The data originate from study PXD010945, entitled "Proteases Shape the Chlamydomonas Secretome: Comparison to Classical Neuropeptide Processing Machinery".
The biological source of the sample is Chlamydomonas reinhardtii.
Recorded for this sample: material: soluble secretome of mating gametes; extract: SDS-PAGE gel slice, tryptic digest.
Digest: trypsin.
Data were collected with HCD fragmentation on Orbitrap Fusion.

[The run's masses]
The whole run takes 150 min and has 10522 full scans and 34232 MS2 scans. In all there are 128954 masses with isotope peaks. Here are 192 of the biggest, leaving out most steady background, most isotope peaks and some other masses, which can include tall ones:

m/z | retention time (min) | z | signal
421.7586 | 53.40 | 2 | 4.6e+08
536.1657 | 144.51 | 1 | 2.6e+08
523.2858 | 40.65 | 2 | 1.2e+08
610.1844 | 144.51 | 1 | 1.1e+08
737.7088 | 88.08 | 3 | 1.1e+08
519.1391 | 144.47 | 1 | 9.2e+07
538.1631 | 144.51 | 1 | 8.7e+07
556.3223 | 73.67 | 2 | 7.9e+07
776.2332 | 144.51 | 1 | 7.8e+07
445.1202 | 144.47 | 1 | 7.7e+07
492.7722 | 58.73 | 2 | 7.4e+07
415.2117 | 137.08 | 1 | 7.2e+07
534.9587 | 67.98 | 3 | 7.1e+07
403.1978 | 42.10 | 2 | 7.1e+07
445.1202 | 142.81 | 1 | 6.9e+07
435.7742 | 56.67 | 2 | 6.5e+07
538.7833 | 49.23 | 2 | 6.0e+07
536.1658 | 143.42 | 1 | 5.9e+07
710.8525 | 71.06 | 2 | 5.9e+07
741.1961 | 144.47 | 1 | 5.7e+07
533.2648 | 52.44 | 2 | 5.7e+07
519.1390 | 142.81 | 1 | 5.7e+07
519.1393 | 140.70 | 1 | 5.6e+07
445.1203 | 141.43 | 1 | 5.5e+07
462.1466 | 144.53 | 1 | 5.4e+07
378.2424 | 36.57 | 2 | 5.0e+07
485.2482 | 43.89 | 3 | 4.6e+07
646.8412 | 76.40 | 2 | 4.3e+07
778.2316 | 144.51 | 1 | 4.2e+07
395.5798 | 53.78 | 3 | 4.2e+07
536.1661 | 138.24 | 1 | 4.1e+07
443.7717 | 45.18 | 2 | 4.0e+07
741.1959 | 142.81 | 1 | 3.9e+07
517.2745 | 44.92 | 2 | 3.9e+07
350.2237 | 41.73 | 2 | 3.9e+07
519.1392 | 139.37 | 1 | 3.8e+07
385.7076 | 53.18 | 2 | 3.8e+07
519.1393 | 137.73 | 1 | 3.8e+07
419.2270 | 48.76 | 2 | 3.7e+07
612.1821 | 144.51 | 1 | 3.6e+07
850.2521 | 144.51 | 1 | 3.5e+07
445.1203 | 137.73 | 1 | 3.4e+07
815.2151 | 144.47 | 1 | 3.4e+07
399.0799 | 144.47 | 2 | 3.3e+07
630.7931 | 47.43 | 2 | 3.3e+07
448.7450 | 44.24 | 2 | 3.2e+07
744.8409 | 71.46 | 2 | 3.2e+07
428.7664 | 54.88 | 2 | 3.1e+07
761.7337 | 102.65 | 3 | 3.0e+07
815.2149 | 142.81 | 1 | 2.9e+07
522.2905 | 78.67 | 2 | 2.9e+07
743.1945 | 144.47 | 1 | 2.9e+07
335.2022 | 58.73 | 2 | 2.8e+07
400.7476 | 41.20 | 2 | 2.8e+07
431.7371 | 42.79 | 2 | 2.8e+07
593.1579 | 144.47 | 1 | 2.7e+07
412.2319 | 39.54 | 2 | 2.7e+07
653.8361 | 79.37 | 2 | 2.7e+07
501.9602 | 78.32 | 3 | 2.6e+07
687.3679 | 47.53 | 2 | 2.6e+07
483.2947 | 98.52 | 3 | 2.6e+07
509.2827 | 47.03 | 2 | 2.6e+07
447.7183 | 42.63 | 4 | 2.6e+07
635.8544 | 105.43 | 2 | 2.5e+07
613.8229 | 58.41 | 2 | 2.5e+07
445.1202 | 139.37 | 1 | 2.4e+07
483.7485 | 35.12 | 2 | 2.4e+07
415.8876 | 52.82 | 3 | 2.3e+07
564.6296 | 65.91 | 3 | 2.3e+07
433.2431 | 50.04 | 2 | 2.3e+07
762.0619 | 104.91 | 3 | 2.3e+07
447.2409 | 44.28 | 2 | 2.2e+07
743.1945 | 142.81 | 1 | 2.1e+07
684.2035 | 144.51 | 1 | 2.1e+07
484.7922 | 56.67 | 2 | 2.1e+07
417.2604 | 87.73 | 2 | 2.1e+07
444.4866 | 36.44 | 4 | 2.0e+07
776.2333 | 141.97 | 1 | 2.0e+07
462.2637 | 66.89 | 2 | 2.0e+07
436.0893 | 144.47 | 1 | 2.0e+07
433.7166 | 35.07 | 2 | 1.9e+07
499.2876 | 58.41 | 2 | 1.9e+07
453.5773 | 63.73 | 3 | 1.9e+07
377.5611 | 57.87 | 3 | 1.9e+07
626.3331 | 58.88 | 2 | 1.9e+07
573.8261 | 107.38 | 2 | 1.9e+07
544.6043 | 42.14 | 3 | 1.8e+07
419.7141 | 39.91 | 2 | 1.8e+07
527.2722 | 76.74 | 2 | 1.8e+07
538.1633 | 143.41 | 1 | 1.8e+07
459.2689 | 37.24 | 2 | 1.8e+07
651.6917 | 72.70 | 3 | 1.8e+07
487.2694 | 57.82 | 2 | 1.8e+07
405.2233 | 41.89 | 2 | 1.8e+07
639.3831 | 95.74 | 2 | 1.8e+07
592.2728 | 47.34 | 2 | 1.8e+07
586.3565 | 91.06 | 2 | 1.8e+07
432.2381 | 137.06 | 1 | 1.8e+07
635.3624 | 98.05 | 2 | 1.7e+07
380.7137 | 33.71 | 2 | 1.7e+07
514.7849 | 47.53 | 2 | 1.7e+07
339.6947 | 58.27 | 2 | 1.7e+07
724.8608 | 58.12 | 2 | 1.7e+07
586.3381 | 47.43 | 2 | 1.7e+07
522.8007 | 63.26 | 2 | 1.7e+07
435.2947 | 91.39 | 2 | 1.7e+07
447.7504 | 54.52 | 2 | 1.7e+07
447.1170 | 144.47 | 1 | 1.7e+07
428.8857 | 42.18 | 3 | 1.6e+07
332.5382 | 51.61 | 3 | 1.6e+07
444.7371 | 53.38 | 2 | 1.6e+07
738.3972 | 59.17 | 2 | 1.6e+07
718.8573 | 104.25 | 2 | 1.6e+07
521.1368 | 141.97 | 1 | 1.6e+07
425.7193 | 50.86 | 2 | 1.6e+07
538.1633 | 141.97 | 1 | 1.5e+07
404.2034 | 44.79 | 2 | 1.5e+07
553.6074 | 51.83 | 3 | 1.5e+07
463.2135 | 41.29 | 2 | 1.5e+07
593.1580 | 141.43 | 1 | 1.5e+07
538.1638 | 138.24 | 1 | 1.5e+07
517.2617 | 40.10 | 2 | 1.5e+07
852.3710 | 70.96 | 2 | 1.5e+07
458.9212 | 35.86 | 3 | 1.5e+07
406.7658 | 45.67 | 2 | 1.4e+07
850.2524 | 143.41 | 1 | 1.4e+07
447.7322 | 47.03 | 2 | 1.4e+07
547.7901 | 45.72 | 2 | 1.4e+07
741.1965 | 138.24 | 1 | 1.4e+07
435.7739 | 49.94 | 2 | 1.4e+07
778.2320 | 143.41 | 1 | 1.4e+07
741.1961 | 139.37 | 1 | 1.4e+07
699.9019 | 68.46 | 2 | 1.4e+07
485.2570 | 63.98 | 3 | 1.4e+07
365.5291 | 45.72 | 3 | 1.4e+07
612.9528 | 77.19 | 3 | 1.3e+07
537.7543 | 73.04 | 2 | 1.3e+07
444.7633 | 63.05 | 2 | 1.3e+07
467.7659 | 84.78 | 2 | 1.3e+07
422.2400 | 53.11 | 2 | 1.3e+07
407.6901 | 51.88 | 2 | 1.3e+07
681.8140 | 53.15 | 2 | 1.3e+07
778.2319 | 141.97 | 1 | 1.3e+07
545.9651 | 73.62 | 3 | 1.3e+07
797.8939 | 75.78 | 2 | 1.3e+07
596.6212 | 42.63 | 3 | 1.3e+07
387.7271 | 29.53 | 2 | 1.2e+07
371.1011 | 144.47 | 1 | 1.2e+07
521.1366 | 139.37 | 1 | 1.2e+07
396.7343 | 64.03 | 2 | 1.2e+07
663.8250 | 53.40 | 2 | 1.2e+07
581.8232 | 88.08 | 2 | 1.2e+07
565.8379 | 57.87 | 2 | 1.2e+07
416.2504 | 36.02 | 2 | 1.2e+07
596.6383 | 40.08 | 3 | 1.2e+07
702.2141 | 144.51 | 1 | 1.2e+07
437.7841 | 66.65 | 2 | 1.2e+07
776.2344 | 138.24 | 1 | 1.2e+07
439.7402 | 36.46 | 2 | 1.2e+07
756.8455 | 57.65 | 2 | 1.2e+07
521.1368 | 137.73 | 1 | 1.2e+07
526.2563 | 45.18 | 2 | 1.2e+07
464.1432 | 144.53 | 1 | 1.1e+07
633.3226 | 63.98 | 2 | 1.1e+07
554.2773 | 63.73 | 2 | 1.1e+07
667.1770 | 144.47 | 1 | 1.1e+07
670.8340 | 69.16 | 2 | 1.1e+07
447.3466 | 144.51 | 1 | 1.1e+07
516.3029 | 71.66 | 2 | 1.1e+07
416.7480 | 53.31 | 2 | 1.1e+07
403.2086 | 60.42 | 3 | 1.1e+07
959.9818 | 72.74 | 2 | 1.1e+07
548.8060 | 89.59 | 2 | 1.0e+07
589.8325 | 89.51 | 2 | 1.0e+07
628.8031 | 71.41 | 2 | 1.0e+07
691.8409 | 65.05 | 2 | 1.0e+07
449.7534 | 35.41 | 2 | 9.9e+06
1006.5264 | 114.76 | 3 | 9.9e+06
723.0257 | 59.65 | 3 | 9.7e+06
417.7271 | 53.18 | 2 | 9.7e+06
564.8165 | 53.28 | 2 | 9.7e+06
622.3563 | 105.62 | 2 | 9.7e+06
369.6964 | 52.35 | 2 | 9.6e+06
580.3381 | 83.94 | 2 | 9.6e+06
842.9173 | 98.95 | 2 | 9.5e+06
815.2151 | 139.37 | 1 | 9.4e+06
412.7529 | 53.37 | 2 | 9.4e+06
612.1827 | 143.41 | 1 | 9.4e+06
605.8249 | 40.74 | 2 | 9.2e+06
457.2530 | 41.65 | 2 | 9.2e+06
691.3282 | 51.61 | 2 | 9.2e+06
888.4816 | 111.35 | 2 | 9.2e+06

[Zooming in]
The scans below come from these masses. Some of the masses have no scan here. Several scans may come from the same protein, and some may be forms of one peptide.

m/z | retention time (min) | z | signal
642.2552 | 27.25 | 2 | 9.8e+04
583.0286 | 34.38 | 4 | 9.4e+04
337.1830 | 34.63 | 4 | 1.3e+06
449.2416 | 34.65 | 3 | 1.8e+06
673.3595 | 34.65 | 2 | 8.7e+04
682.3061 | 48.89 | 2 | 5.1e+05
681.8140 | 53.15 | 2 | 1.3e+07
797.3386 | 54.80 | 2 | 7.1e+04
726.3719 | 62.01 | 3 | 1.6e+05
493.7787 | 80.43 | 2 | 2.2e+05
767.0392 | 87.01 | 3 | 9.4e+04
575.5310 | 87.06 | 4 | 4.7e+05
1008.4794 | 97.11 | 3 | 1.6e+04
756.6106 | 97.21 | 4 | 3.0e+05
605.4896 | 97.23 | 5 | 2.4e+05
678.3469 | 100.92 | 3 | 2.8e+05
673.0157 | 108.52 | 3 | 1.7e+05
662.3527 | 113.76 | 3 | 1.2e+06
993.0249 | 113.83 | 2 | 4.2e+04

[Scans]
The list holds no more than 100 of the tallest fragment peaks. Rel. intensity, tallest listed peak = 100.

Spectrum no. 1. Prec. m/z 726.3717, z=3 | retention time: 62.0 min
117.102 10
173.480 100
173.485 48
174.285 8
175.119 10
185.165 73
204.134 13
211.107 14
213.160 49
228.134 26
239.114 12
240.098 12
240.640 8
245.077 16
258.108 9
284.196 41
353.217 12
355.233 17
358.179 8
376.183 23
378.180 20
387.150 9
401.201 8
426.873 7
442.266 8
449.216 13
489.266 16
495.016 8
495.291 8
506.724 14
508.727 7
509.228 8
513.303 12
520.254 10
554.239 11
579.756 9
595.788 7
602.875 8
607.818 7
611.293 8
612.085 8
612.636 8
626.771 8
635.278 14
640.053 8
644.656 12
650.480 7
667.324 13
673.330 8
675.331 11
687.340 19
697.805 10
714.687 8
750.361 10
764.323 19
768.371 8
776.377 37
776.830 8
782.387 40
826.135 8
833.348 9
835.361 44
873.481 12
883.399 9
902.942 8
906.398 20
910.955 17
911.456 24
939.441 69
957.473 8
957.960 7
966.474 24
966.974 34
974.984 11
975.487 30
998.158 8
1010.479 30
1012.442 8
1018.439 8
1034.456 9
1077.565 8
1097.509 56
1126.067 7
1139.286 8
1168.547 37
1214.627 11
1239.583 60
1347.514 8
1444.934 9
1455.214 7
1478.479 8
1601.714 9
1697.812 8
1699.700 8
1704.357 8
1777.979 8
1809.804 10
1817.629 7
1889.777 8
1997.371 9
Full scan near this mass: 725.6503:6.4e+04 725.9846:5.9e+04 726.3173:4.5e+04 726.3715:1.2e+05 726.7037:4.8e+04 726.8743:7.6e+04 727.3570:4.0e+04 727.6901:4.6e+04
Match: none found
Seems to contain ions of: THAPM[Oxidation]LTDEEQAAEDAAC[Carbamidomethyl]AK/3 at m/z 725.65, with 239.114 (b2); 378.180 (y3); 449.216 (y4); 520.254 (y5); 554.239 (b5); 635.278 (y6); 667.324 (b6); 764.323 (y7); 768.371 (b7); 835.361 (y8); 883.399 (b8); 906.398 (y9); 1012.442 (b9); 1034.456 (y10)

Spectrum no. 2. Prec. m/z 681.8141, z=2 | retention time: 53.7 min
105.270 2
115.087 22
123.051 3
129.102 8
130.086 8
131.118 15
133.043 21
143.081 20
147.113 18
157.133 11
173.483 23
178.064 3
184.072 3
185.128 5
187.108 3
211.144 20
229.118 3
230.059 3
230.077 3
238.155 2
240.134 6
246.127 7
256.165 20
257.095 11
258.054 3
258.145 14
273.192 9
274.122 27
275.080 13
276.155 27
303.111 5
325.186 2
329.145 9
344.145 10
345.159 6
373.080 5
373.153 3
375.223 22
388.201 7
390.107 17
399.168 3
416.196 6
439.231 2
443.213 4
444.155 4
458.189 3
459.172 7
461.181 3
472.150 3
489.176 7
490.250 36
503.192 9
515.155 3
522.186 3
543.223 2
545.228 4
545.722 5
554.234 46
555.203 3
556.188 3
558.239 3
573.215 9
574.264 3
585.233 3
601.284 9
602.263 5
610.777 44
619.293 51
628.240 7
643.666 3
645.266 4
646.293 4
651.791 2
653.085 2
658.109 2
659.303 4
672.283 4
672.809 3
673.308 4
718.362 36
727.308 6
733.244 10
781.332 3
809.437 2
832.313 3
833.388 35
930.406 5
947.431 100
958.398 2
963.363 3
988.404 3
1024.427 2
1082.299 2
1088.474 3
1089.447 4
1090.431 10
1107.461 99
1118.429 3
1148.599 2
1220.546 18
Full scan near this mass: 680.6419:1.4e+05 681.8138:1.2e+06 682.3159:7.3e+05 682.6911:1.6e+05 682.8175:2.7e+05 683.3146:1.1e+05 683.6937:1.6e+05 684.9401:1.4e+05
Match: AALC[Carbamidomethyl]NDVEDVEK (prob. 0.99)
Explained peaks: 147.113 (y1); 276.155 (y2); 375.223 (y3); 490.250 (y4); 619.293 (y5); 718.362 (y6); 833.388 (y7); 947.431 (y8); 1107.461 (y9); 554.234 (y9 2+); 1220.546 (y10); 610.777 (y10 2+); 646.293 (y11 2+); 143.081 (b2); 256.165 (b3); 416.196 (b4); 645.266 (b6); 988.404 (b9); 129.102 (y1-H2O); 130.086 (y1-NH3); 258.145 (y2-H2O); 601.284 (y5-H2O); 602.263 (y5-NH3); 930.406 (y8-NH3); 1089.447 (y9-H2O); 1090.431 (y9-NH3); 545.228 (y9-H2O 2+); 545.722 (y9-NH3 2+); 238.155 (b3-H2O); 628.240 (b6-NH3); 727.308 (b7-NH3); 115.087 (a2); 388.201 (a4); 672.809 (p-H2O 2+); 157.133 (internal AL-CO); 185.128 (internal AL); 229.118 (internal VE); 230.077 (internal ND); 246.127 (internal LC[Carbamidomethyl]-CO); 274.122 (internal LC[Carbamidomethyl]); 275.080 (internal C[Carbamidomethyl]N); 329.145 (internal NDV); 344.145 (internal DVE); 345.159 (internal ALC[Carbamidomethyl]); 390.107 (internal C[Carbamidomethyl]ND); 443.213 (internal VEDV); 458.189 (internal NDVE); 459.172 (internal DVED); 489.176 (internal C[Carbamidomethyl]NDV); 503.192 (internal LC[Carbamidomethyl]ND); 133.043 (imm(C(cam))); 673.308 (p-H2O 2+ 13C)

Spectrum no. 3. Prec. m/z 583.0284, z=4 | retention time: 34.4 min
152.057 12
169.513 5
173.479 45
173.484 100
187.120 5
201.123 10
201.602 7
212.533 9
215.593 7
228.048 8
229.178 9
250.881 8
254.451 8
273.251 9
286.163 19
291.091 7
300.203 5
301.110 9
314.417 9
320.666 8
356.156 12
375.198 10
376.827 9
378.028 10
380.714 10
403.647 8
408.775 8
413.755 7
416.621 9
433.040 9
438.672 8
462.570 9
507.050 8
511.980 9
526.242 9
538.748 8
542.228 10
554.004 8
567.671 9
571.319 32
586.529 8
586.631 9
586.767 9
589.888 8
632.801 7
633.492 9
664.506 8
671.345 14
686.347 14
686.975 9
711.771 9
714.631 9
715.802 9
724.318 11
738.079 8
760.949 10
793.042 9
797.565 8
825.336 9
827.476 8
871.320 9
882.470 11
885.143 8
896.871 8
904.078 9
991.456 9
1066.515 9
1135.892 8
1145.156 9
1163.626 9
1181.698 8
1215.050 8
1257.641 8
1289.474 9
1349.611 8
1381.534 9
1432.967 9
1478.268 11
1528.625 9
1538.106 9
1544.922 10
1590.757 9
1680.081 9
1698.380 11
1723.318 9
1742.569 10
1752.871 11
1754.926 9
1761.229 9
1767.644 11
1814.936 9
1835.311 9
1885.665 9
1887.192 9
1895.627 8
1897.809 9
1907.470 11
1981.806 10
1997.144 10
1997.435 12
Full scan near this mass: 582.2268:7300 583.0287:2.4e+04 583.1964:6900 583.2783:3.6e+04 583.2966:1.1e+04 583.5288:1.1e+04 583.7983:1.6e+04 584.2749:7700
Match: KSEAEGSGQDGGSKEPVDPVEAR (prob. 0.60)
Explained peaks: 375.198 (y3); 571.319 (y5); 286.163 (y5 2+); 686.347 (y6); 882.470 (y8); 724.318 (b15 2+); 715.802 (b15-NH3 2+)

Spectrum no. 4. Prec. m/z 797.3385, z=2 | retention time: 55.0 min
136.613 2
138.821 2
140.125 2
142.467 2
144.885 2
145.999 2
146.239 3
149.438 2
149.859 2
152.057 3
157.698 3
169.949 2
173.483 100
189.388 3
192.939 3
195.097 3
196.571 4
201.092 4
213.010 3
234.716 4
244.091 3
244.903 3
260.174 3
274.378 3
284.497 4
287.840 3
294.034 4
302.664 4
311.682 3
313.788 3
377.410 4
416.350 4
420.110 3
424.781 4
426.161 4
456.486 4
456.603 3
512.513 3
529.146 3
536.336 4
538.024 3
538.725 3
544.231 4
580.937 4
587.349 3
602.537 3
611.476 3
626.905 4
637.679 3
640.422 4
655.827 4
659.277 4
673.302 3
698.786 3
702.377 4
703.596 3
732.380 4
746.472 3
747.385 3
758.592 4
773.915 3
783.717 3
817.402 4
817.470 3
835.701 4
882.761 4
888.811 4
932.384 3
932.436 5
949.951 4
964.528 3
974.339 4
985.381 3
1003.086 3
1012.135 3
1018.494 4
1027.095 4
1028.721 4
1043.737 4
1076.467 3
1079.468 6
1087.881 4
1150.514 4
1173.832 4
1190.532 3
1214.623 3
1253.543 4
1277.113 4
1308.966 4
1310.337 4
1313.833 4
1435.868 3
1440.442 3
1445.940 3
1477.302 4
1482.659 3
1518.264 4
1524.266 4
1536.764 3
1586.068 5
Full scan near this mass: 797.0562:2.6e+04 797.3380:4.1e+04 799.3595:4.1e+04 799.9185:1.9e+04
Match: EAQDAM[Oxidation]DDDADILR (prob. 0.90)
Explained peaks: 587.349 (y5); 702.377 (y6); 817.402 (y7); 932.436 (y8); 1079.468 (y9); 1150.514 (y10); 426.161 (b4-H2O)

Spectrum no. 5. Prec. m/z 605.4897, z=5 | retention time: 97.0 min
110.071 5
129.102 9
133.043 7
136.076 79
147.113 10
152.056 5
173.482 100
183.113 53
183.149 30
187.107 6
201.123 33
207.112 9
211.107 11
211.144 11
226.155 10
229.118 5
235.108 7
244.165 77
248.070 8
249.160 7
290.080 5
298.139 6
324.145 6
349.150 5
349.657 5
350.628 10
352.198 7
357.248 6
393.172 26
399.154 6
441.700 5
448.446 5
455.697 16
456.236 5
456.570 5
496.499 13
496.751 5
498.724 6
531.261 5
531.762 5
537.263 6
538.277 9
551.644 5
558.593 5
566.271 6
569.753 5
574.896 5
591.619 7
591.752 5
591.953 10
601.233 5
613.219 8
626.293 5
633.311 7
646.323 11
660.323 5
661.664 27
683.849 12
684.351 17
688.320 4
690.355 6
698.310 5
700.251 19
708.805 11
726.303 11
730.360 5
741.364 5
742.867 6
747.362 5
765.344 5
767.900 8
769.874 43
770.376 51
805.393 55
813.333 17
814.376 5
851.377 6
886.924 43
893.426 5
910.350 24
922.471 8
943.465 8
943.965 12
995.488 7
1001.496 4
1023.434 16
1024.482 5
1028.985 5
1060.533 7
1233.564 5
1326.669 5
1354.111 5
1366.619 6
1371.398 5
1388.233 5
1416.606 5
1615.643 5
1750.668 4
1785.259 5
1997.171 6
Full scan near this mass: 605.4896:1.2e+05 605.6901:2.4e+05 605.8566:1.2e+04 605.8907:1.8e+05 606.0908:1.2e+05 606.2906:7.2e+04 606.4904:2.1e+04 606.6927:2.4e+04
Match: EVSC[Carbamidomethyl]WHEIPLYAGDGHLHYIC[Carbamidomethyl]EIPK (prob. 0.99)
Explained peaks: 147.113 (y1); 244.165 (y2); 357.248 (y3); 646.323 (y5); 922.471 (y7); 683.849 (y11 2+); 456.236 (y11 3+); 741.364 (y12 2+); 769.874 (y13 2+); 805.393 (y14 2+); 537.263 (y14 3+); 886.924 (y15 2+); 591.619 (y15 3+); 943.465 (y16 2+); 661.664 (y17 3+); 229.118 (b2); 569.753 (b9 2+); 626.293 (b10 2+); 129.102 (y1-H2O); 226.155 (y2-H2O); 211.107 (b2-H2O); 298.139 (b3-H2O); 910.350 (b7-H2O); 1023.434 (b8-H2O); 1233.564 (b10-H2O); 201.123 (a2); 183.149 (internal IP-CO); 187.107 (internal VS); 207.112 (internal YA-CO); 211.144 (internal IP); 235.108 (internal YA); 248.070 (internal SC[Carbamidomethyl]); 290.080 (internal C[Carbamidomethyl]E); 324.145 (internal WH); 566.271 (internal WHEI); 613.219 (internal C[Carbamidomethyl]WHE); 110.071 (imm(H)); 133.043 (imm(C(cam))); 136.076 (imm(Y)); 456.570 (y11 3+ 13C); 591.953 (y15 3+ 13C); 684.351 (y11 2+ 13C); 770.376 (y13 2+ 13C); 943.965 (y16 2+ 13C)

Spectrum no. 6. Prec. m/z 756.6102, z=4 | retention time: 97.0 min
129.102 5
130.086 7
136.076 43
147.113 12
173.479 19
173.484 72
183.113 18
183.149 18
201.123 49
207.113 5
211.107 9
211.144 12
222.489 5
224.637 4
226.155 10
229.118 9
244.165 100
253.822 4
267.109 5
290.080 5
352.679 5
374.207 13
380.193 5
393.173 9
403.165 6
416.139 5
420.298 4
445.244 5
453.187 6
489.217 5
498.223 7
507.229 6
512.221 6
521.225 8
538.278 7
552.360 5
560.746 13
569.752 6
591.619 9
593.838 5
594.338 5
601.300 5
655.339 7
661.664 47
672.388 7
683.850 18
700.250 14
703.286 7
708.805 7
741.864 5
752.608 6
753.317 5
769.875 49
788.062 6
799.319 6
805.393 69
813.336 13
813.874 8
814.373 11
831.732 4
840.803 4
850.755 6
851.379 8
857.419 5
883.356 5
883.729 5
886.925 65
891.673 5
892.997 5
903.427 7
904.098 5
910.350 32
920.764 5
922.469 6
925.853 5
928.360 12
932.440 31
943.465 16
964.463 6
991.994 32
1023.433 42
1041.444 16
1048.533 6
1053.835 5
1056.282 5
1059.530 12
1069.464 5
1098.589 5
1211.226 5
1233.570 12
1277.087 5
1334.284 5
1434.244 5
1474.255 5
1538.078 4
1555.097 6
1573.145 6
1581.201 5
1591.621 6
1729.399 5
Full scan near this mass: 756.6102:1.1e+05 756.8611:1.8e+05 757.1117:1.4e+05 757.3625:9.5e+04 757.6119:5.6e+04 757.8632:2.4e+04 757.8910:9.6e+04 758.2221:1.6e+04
Same neutral mass as scan 5, in a different charge state and at about the same time. Recurring here: scan 5's y7, y11 2+, y13 2+, y14 2+, y15 2+, y15 3+, y16 2+ and y17 3+.
Match: EVSC[Carbamidomethyl]WHEIPLYAGDGHLHYIC[Carbamidomethyl]EIPK (prob. 0.99)
Explained peaks: 147.113 (y1); 244.165 (y2); 922.469 (y7); 1059.530 (y8); 655.339 (y10 2+); 683.850 (y11 2+); 769.875 (y13 2+); 805.393 (y14 2+); 886.925 (y15 2+); 591.619 (y15 3+); 943.465 (y16 2+); 991.994 (y17 2+); 661.664 (y17 3+); 1048.533 (y18 2+); 788.062 (y20 3+); 903.427 (y22 3+); 932.440 (y23 3+); 229.118 (b2); 799.319 (b6); 928.360 (b7); 1041.444 (b8); 521.225 (b8 2+); 569.752 (b9 2+); 129.102 (y1-H2O); 130.086 (y1-NH3); 226.155 (y2-H2O); 211.107 (b2-H2O); 910.350 (b7-H2O); 1023.433 (b8-H2O); 512.221 (b8-H2O 2+); 560.746 (b9-H2O 2+); 1233.570 (b10-H2O); 201.123 (a2); 183.149 (internal IP-CO); 211.144 (internal IP); 267.109 (internal HE); 290.080 (internal C[Carbamidomethyl]E); 374.207 (internal PLY); 380.193 (internal HEI); 403.165 (internal IC[Carbamidomethyl]E); 445.244 (internal PLYA); 453.187 (internal WHE); 136.076 (imm(Y))

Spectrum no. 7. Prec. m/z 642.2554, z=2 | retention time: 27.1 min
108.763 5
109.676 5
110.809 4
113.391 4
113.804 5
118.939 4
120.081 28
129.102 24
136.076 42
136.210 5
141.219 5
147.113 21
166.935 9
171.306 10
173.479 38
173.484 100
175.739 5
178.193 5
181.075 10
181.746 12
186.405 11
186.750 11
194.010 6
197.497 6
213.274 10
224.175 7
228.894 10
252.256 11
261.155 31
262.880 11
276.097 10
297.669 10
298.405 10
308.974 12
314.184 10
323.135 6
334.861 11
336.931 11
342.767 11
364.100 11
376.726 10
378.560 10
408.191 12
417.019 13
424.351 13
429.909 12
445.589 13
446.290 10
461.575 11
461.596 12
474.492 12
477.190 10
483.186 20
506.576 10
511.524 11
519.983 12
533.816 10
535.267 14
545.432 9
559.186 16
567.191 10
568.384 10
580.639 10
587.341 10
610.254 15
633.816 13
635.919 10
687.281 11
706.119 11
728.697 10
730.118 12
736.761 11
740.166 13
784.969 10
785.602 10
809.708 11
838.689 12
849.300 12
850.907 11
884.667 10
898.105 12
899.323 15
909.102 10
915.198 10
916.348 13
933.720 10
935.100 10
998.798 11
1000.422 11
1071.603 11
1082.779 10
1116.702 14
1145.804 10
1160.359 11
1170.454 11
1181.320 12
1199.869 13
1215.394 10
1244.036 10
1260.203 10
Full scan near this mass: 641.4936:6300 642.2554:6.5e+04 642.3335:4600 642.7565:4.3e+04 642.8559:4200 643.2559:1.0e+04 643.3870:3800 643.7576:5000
Match: FGYDNKC[Trioxidation]M[Oxidation]NK (prob. 0.75)
Explained peaks: 147.113 (y1); 261.155 (y2); 408.191 (y3); 559.186 (y4); 687.281 (y5); 916.348 (y7); 483.186 (b4); 129.102 (y1-H2O); 899.323 (y7-NH3); 610.254 (p-CH4SO 2+); 120.081 (imm(F)); 136.076 (imm(Y))

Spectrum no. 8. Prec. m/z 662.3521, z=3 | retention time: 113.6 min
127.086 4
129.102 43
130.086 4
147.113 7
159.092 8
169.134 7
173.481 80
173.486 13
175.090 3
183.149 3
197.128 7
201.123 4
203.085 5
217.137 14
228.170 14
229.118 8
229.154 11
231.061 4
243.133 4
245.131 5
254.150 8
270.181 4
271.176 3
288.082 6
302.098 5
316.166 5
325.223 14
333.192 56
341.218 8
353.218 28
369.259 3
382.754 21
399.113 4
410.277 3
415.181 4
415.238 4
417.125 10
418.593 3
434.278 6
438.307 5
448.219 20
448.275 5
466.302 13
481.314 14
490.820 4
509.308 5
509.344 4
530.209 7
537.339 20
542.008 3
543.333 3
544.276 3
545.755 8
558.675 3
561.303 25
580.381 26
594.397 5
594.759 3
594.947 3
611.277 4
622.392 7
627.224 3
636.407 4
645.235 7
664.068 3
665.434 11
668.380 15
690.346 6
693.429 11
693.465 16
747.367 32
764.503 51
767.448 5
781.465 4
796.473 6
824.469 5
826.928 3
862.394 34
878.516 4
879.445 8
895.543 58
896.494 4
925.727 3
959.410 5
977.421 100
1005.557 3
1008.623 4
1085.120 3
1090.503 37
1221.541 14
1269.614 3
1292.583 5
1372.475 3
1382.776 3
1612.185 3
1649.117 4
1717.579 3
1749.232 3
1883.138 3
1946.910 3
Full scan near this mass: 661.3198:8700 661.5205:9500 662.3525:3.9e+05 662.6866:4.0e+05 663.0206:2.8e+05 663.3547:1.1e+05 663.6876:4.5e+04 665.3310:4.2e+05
Match: VKPVGVLAMIDDGELDWK (prob. 0.99)
Explained peaks: 147.113 (y1); 333.192 (y2); 448.219 (y3); 561.303 (y4); 690.346 (y5); 747.367 (y6); 862.394 (y7); 977.421 (y8); 1090.503 (y9); 545.755 (y9 2+); 1221.541 (y10); 611.277 (y10 2+); 1292.583 (y11); 879.445 (y16 2+); 228.170 (b2); 325.223 (b3); 481.314 (b5); 580.381 (b6); 693.465 (b7); 764.503 (b8); 382.754 (b8 2+); 895.543 (b9); 448.275 (b9 2+); 1008.623 (b10); 826.928 (b16 2+); 129.102 (y1-H2O); 130.086 (y1-NH3); 316.166 (y2-NH3); 544.276 (y4-NH3); 959.410 (y8-H2O); 878.516 (b9-NH3); 169.134 (internal PV-CO); 175.090 (internal AM-CO); 197.128 (internal PV); 201.123 (internal ID-CO); 203.085 (internal AM); 217.137 (internal MI-CO); 229.118 (internal ID); 231.061 (internal DD); 243.133 (internal EL); 245.131 (internal MI); 254.150 (internal PVG); 270.181 (internal GVL); 288.082 (internal DDG); 302.098 (internal DGE); 341.218 (internal GVLA); 353.218 (internal PVGV); 415.181 (internal DGEL); 415.238 (internal VLAM); 417.125 (internal DDGE); 466.302 (internal PVGVL); 537.339 (internal PVGVLA); 159.092 (imm(W))

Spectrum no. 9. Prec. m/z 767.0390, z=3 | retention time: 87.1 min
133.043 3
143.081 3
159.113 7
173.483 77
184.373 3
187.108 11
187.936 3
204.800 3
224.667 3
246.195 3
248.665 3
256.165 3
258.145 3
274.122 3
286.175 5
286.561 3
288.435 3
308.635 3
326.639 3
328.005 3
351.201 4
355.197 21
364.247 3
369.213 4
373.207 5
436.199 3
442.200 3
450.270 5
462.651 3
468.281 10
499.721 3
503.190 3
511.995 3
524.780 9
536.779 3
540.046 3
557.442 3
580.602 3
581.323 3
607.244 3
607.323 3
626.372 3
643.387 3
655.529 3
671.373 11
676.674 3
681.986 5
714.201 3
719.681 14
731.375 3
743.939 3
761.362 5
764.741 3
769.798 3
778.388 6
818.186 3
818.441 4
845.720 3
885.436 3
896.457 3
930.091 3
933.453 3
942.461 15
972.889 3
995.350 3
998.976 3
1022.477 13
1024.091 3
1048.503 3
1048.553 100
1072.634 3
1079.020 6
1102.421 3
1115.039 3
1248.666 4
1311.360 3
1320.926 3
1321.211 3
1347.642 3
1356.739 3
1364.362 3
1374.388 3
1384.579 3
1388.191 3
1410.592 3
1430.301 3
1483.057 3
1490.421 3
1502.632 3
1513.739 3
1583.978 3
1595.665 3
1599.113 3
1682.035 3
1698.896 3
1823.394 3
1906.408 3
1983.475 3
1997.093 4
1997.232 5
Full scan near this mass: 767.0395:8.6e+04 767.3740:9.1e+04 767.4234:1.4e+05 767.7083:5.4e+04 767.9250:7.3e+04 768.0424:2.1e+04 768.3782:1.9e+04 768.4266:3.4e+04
Compared with scan 2, the neutral mass is about 936.48 Da heavier. Recurring here: that scan's b2 and b3. Shifted by that mass, divided by the ion's charge: that scan's y9 2+ to 1022.477 (y17 2+ here), y10 2+ to 1079.020 (y18 2+ here).
Match: AALC[Carbamidomethyl]NDVEDVEKHFPGEIQK (prob. 0.90)
Explained peaks: 671.373 (y6); 818.441 (y7); 778.388 (y13 2+); 885.436 (y15 2+); 942.461 (y16 2+); 1022.477 (y17 2+); 681.986 (y17 3+); 1079.020 (y18 2+); 719.681 (y18 3+); 143.081 (b2); 256.165 (b3); 258.145 (y2-NH3); 933.453 (y16-H2O 2+); 761.362 (p-NH3 3+); 133.043 (imm(C(cam)))

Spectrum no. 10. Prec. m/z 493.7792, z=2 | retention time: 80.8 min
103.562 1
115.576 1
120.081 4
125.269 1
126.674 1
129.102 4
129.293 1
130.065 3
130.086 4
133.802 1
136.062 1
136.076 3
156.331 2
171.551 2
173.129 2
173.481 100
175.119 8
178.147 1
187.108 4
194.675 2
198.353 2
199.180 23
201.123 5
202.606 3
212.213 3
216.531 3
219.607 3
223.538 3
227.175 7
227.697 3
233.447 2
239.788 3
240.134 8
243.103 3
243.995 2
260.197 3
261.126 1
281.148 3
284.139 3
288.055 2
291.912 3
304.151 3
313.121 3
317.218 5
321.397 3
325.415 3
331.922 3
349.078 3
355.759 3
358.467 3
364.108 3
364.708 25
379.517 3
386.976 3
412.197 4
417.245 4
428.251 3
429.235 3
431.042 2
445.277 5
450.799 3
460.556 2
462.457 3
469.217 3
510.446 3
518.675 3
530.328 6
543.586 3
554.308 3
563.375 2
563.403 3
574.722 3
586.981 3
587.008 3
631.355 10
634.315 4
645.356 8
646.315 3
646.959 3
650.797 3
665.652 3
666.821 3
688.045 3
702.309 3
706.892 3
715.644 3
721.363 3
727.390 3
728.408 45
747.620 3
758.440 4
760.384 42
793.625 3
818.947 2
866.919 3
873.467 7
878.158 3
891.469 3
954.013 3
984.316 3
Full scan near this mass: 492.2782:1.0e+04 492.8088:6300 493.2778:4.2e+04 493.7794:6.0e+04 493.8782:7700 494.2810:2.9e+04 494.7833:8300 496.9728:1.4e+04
Match: LIDDLLER (prob. 0.95)
Explained peaks: 175.119 (y1); 417.245 (y3); 530.328 (y4); 645.356 (y5); 760.384 (y6); 873.467 (y7); 227.175 (b2); 199.180 (a2)

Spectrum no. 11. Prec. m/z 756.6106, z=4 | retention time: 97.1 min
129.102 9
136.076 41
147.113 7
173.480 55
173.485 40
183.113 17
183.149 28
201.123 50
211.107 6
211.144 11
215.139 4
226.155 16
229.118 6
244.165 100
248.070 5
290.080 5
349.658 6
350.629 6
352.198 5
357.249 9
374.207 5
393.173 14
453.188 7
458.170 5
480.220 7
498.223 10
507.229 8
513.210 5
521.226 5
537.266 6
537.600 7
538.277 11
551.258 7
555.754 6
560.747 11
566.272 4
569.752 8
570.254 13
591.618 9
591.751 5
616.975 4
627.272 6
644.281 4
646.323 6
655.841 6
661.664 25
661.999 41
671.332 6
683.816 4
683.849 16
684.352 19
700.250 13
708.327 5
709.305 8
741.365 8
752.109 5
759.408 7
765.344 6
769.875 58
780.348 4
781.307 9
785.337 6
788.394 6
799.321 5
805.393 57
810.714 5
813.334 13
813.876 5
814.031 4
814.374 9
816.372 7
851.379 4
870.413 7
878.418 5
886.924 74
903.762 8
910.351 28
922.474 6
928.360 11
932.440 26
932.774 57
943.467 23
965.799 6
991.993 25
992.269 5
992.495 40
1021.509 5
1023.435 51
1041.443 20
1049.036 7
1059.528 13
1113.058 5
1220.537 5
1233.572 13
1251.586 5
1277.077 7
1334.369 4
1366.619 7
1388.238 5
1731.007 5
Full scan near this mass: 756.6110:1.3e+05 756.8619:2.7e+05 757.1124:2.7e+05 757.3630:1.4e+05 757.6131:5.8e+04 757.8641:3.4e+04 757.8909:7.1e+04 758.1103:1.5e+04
The same neutral mass as scan 5, in a different charge state and at about the same time. The peaks in common include that scan's y12 2+, y13 2+, y14 2+, y14 3+, y15 2+, y15 3+, y16 2+ and y17 3+.
Match: EVSC[Carbamidomethyl]WHEIPLYAGDGHLHYIC[Carbamidomethyl]EIPK (prob. 0.99)
Explained peaks: 147.113 (y1); 244.165 (y2); 357.249 (y3); 646.323 (y5); 759.408 (y6); 922.474 (y7); 1059.528 (y8); 683.849 (y11 2+); 741.365 (y12 2+); 769.875 (y13 2+); 805.393 (y14 2+); 537.266 (y14 3+); 886.924 (y15 2+); 591.618 (y15 3+); 943.467 (y16 2+); 991.993 (y17 2+); 661.664 (y17 3+); 1113.058 (y19 2+); 932.440 (y23 3+); 229.118 (b2); 799.321 (b6); 928.360 (b7); 1041.443 (b8); 521.226 (b8 2+); 569.752 (b9 2+); 1251.586 (b10); 129.102 (y1-H2O); 226.155 (y2-H2O); 878.418 (y15-NH3 2+); 211.107 (b2-H2O); 458.170 (b4-H2O); 781.307 (b6-H2O); 910.351 (b7-H2O); 1023.435 (b8-H2O); 560.747 (b9-H2O 2+); 1233.572 (b10-H2O); 201.123 (a2); 752.109 (p-H2O 4+); 183.149 (internal IP-CO); 211.144 (internal IP); 248.070 (internal SC[Carbamidomethyl]); 290.080 (internal C[Carbamidomethyl]E); 374.207 (internal PLY); 453.188 (internal WHE); 566.272 (internal WHEI); 136.076 (imm(Y)); 537.600 (y14 3+ 13C); 661.999 (y17 3+ 13C); 684.352 (y11 2+ 13C); 932.774 (y23 3+ 13C); 992.495 (y17 2+ 13C)

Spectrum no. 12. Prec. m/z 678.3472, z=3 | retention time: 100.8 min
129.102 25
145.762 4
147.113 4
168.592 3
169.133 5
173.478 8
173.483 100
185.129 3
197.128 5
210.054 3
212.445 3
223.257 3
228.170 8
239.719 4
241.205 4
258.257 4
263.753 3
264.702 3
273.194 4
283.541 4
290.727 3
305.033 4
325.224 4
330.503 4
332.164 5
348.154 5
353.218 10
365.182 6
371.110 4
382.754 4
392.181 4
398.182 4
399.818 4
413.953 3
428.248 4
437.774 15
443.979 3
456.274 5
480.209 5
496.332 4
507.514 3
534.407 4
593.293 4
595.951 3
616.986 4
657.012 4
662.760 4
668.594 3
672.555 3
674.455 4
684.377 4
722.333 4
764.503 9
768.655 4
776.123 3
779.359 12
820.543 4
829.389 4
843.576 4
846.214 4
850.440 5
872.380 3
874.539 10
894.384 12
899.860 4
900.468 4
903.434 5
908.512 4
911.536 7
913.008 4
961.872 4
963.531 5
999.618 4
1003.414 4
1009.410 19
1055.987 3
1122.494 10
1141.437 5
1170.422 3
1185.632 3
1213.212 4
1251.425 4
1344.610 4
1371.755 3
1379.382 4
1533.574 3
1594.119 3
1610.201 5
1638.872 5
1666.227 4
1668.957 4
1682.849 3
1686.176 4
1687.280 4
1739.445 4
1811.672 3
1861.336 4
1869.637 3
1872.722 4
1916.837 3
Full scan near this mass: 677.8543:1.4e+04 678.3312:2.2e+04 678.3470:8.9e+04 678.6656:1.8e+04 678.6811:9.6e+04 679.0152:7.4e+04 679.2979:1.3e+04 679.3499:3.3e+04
Relative to scan 8, this peptide measures about 47.99 Da heavier. Shared peaks include scan 8's b2, b3, b8, b8 2+ and y1. Shifted by that mass, divided by the ion's charge: that scan's y16 2+ to 903.434.
Match: VKPVGVLAM[Oxidation]IDDGELDW[Dioxidation]K (prob. 0.90)
Explained peaks: 147.113 (y1); 365.182 (y2); 480.209 (y3); 593.293 (y4); 722.333 (y5); 779.359 (y6); 894.384 (y7); 1009.410 (y8); 1122.494 (y9); 903.434 (y16 2+); 228.170 (b2); 325.224 (b3); 764.503 (b8); 382.754 (b8 2+); 911.536 (b9); 456.274 (b9 2+); 129.102 (y1-H2O); 348.154 (y2-NH3); 657.012 (p-CH4SO 3+); 332.164 (internal LAM[Oxidation]); 353.218 (internal PVGV)

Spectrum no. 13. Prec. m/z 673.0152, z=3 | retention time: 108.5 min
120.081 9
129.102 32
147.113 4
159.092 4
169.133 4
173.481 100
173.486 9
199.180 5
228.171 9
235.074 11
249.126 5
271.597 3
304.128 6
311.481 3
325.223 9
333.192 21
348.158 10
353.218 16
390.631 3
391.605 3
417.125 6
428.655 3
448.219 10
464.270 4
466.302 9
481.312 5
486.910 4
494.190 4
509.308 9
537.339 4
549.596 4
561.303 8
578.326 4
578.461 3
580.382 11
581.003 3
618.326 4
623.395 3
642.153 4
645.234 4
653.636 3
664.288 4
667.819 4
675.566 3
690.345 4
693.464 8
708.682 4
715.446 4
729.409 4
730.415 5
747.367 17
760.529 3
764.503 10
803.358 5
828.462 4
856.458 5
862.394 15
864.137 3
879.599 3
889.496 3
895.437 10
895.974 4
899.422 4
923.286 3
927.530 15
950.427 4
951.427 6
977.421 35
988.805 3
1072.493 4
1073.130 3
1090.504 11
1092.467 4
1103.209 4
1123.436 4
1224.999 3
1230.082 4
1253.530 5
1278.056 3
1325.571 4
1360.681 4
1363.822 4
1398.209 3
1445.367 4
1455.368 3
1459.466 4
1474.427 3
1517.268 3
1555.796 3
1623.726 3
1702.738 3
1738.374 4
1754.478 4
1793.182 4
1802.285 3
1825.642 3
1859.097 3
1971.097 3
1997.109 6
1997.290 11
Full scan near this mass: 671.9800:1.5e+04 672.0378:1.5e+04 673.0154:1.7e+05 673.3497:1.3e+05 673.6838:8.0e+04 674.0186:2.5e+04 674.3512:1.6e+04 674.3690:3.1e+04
Compared with scan 12, the neutral mass is about 16.00 Da lighter. The peaks in common include that scan's b2, b3, b8 and y1. Shifted by that mass, divided by the ion's charge: that scan's y16 2+ to 895.437.
Match: VKPVGVLAM[Dioxidation]IDDGELDWK (prob. 0.90)
Explained peaks: 147.113 (y1); 333.192 (y2); 448.219 (y3); 561.303 (y4); 690.345 (y5); 747.367 (y6); 862.394 (y7); 977.421 (y8); 1090.504 (y9); 1253.530 (y10); 895.437 (y16 2+); 228.171 (b2); 325.223 (b3); 481.312 (b5); 580.382 (b6); 693.464 (b7); 764.503 (b8); 927.530 (b9); 464.270 (b9 2+); 578.326 (b11 2+); 129.102 (y1-H2O); 1072.493 (y9-H2O); 348.158 (internal LAM[Dioxidation]); 353.218 (internal PVGV); 417.125 (internal DDGE); 466.302 (internal PVGVL); 537.339 (internal PVGVLA); 159.092 (imm(W))

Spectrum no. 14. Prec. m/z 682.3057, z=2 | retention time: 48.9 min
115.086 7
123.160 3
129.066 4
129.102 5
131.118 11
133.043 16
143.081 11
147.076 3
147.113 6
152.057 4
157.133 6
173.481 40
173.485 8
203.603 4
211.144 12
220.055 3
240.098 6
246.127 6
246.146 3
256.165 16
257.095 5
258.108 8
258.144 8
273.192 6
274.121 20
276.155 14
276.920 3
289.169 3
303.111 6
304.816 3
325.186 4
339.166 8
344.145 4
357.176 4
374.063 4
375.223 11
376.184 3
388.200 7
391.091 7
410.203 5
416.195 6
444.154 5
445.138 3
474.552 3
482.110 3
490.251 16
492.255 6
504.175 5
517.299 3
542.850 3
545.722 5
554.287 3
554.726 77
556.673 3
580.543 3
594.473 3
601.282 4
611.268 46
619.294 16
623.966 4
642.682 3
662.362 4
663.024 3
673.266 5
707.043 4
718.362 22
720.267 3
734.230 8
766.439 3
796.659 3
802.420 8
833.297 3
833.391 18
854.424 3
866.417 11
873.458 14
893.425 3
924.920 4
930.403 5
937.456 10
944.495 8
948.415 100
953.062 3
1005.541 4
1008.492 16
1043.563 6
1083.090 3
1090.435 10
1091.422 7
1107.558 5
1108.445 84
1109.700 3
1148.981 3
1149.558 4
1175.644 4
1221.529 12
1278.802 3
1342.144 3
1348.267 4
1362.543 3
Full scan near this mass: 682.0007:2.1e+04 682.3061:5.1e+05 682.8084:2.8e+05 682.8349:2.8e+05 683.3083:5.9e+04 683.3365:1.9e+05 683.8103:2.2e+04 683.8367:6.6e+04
Relative to scan 2, the neutral mass is about 0.98 Da heavier. Shared peaks include scan 2's b4, y1, y2, y3, y4, y5, y6 and y7. Shifted by that mass, divided by the ion's charge: that scan's y8 to 948.415, y9 to 1108.445, y9 2+ to 554.726, y10 to 1221.529, y10 2+ to 611.268.
Match: AALC[Carbamidomethyl]N[Deamidated]DVEDVEK (prob. 0.99)
Explained peaks: 147.113 (y1); 276.155 (y2); 375.223 (y3); 490.251 (y4); 619.294 (y5); 718.362 (y6); 833.391 (y7); 948.415 (y8); 1108.445 (y9); 554.726 (y9 2+); 1221.529 (y10); 611.268 (y10 2+); 143.081 (b2); 256.165 (b3); 416.195 (b4); 129.102 (y1-H2O); 258.144 (y2-H2O); 601.282 (y5-H2O); 930.403 (y8-H2O); 1090.435 (y9-H2O); 1091.422 (y9-NH3); 545.722 (y9-H2O 2+); 115.086 (a2); 388.200 (a4); 246.127 (internal LC[Carbamidomethyl]-CO); 274.121 (internal LC[Carbamidomethyl]); 344.145 (internal DVE); 391.091 (internal C[Carbamidomethyl]N[Deamidated]D); 504.175 (internal LC[Carbamidomethyl]N[Deamidated]D); 133.043 (imm(C(cam)))

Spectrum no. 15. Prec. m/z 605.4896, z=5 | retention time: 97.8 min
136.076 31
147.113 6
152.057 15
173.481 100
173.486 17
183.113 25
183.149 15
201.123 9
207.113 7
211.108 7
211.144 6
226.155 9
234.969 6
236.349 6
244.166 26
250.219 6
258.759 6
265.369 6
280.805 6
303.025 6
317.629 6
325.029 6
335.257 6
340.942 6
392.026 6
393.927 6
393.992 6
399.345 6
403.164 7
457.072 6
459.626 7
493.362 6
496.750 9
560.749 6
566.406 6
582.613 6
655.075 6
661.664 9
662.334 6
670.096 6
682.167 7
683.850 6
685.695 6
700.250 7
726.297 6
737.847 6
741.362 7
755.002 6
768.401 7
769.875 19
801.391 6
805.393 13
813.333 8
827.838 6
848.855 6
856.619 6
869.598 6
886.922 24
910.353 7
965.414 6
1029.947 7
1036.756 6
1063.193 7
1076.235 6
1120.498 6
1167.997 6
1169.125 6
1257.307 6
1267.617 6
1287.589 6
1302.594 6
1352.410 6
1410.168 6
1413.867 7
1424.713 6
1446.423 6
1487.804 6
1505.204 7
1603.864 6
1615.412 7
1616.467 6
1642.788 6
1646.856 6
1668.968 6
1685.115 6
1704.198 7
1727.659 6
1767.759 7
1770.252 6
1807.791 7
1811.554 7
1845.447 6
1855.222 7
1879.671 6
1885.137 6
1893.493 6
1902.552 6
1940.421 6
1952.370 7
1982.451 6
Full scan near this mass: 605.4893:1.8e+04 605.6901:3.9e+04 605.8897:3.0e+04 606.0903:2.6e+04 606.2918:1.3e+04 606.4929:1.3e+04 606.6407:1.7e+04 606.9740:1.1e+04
Same neutral mass as scan 6, at another charge. Shared peaks include that scan's y1, y2, y11 2+, y13 2+, y14 2+, y15 2+ and y17 3+.
Match: EVSC[Carbamidomethyl]WHEIPLYAGDGHLHYIC[Carbamidomethyl]EIPK (prob. 0.90)
Explained peaks: 147.113 (y1); 244.166 (y2); 683.850 (y11 2+); 741.362 (y12 2+); 769.875 (y13 2+); 805.393 (y14 2+); 886.922 (y15 2+); 661.664 (y17 3+); 226.155 (y2-H2O); 211.108 (b2-H2O); 910.353 (b7-H2O); 1120.498 (b9-H2O); 560.749 (b9-H2O 2+); 201.123 (a2); 403.164 (internal IC[Carbamidomethyl]E); 136.076 (imm(Y))

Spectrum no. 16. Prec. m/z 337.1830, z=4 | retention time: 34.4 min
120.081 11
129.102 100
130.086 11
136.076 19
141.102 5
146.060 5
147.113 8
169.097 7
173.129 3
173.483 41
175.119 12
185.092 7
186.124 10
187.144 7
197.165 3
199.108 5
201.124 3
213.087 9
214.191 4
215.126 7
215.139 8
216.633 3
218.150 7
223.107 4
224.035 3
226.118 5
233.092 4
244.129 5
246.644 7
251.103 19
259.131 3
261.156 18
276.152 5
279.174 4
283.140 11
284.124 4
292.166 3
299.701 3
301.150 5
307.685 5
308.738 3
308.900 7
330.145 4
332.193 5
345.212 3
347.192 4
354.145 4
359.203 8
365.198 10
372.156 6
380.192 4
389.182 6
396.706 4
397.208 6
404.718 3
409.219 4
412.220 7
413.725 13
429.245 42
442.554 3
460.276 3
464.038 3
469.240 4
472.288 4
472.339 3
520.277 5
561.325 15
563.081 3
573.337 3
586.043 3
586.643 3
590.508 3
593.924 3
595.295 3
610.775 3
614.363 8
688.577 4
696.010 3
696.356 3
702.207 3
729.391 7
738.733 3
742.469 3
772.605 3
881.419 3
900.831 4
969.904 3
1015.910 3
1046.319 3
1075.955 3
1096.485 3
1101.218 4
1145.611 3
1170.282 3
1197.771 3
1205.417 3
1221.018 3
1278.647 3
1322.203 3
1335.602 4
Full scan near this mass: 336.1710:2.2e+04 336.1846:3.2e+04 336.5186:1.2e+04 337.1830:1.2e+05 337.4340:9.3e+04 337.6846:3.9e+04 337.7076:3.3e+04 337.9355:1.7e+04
Match: DYKIPDGKPANK (prob. 0.99)
Explained peaks: 147.113 (y1); 261.156 (y2); 332.193 (y3); 429.245 (y4); 215.126 (y4 2+); 279.174 (y5 2+); 614.363 (y6); 307.685 (y6 2+); 729.391 (y7); 365.198 (y7 2+); 413.725 (y8 2+); 276.152 (y8 3+); 520.277 (b4); 129.102 (y1-H2O); 130.086 (y1-NH3); 244.129 (y2-NH3); 412.220 (y4-NH3); 404.718 (y8-H2O 2+); 389.182 (b3-H2O); 251.103 (a2); 283.140 (internal PAN); 301.150 (internal DGK); 136.076 (imm(Y))

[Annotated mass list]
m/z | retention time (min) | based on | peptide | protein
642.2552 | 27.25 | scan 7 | FGYDNKC[Trioxidation]M[Oxidation]NK (uncertain) | ppa1, if the peptide is right
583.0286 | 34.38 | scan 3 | KSEAEGSGQDGGSKEPVDPVEAR (uncertain) | UBA domain-containing protein (A0A2K3E6Q3), if the peptide is right
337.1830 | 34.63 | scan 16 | DYKIPDGKPANK | ppa1
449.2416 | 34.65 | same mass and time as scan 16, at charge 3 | DYKIPDGKPANK | ppa1
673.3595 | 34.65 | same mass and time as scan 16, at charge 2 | DYKIPDGKPANK | ppa1
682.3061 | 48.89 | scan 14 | AALC[Carbamidomethyl]N[Deamidated]DVEDVEK | ppa1
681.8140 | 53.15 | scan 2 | AALC[Carbamidomethyl]NDVEDVEK | ppa1
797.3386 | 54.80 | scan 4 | EAQDAM[Oxidation]DDDADILR | UBA domain-containing protein (A0A2K3E6Q3)
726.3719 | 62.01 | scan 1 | no label | -
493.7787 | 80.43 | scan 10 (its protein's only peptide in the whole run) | LIDDLLER | Uncharacterized protein (A0A2K3CT69) (rests on one peptide)
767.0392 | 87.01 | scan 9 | AALC[Carbamidomethyl]NDVEDVEKHFPGEIQK | ppa1
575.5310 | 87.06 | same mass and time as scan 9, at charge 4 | AALC[Carbamidomethyl]NDVEDVEKHFPGEIQK | ppa1
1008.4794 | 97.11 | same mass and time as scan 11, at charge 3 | EVSC[Carbamidomethyl]WHEIPLYAGDGHLHYIC[Carbamidomethyl]EIPK | ppa1
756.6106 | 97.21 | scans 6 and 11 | EVSC[Carbamidomethyl]WHEIPLYAGDGHLHYIC[Carbamidomethyl]EIPK | ppa1
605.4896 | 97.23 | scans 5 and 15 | EVSC[Carbamidomethyl]WHEIPLYAGDGHLHYIC[Carbamidomethyl]EIPK | ppa1
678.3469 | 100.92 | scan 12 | VKPVGVLAM[Oxidation]IDDGELDW[Dioxidation]K | ppa1
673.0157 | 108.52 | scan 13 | VKPVGVLAM[Dioxidation]IDDGELDWK | ppa1
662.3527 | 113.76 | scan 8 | VKPVGVLAMIDDGELDWK | ppa1
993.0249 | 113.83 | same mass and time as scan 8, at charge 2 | VKPVGVLAMIDDGELDWK | ppa1

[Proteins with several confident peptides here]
- Scans 2, 5, 6, 8, 9, 11, 12, 13, 14, 15 and 16: 5 peptides of Soluble inorganic pyrophosphatase 1, chloroplastic (ppa1, Q93Y52). These scans cover residues 69-93, 174-191, 202-221 and 228-239 of its 280 residues. Scan 7 may belong here too.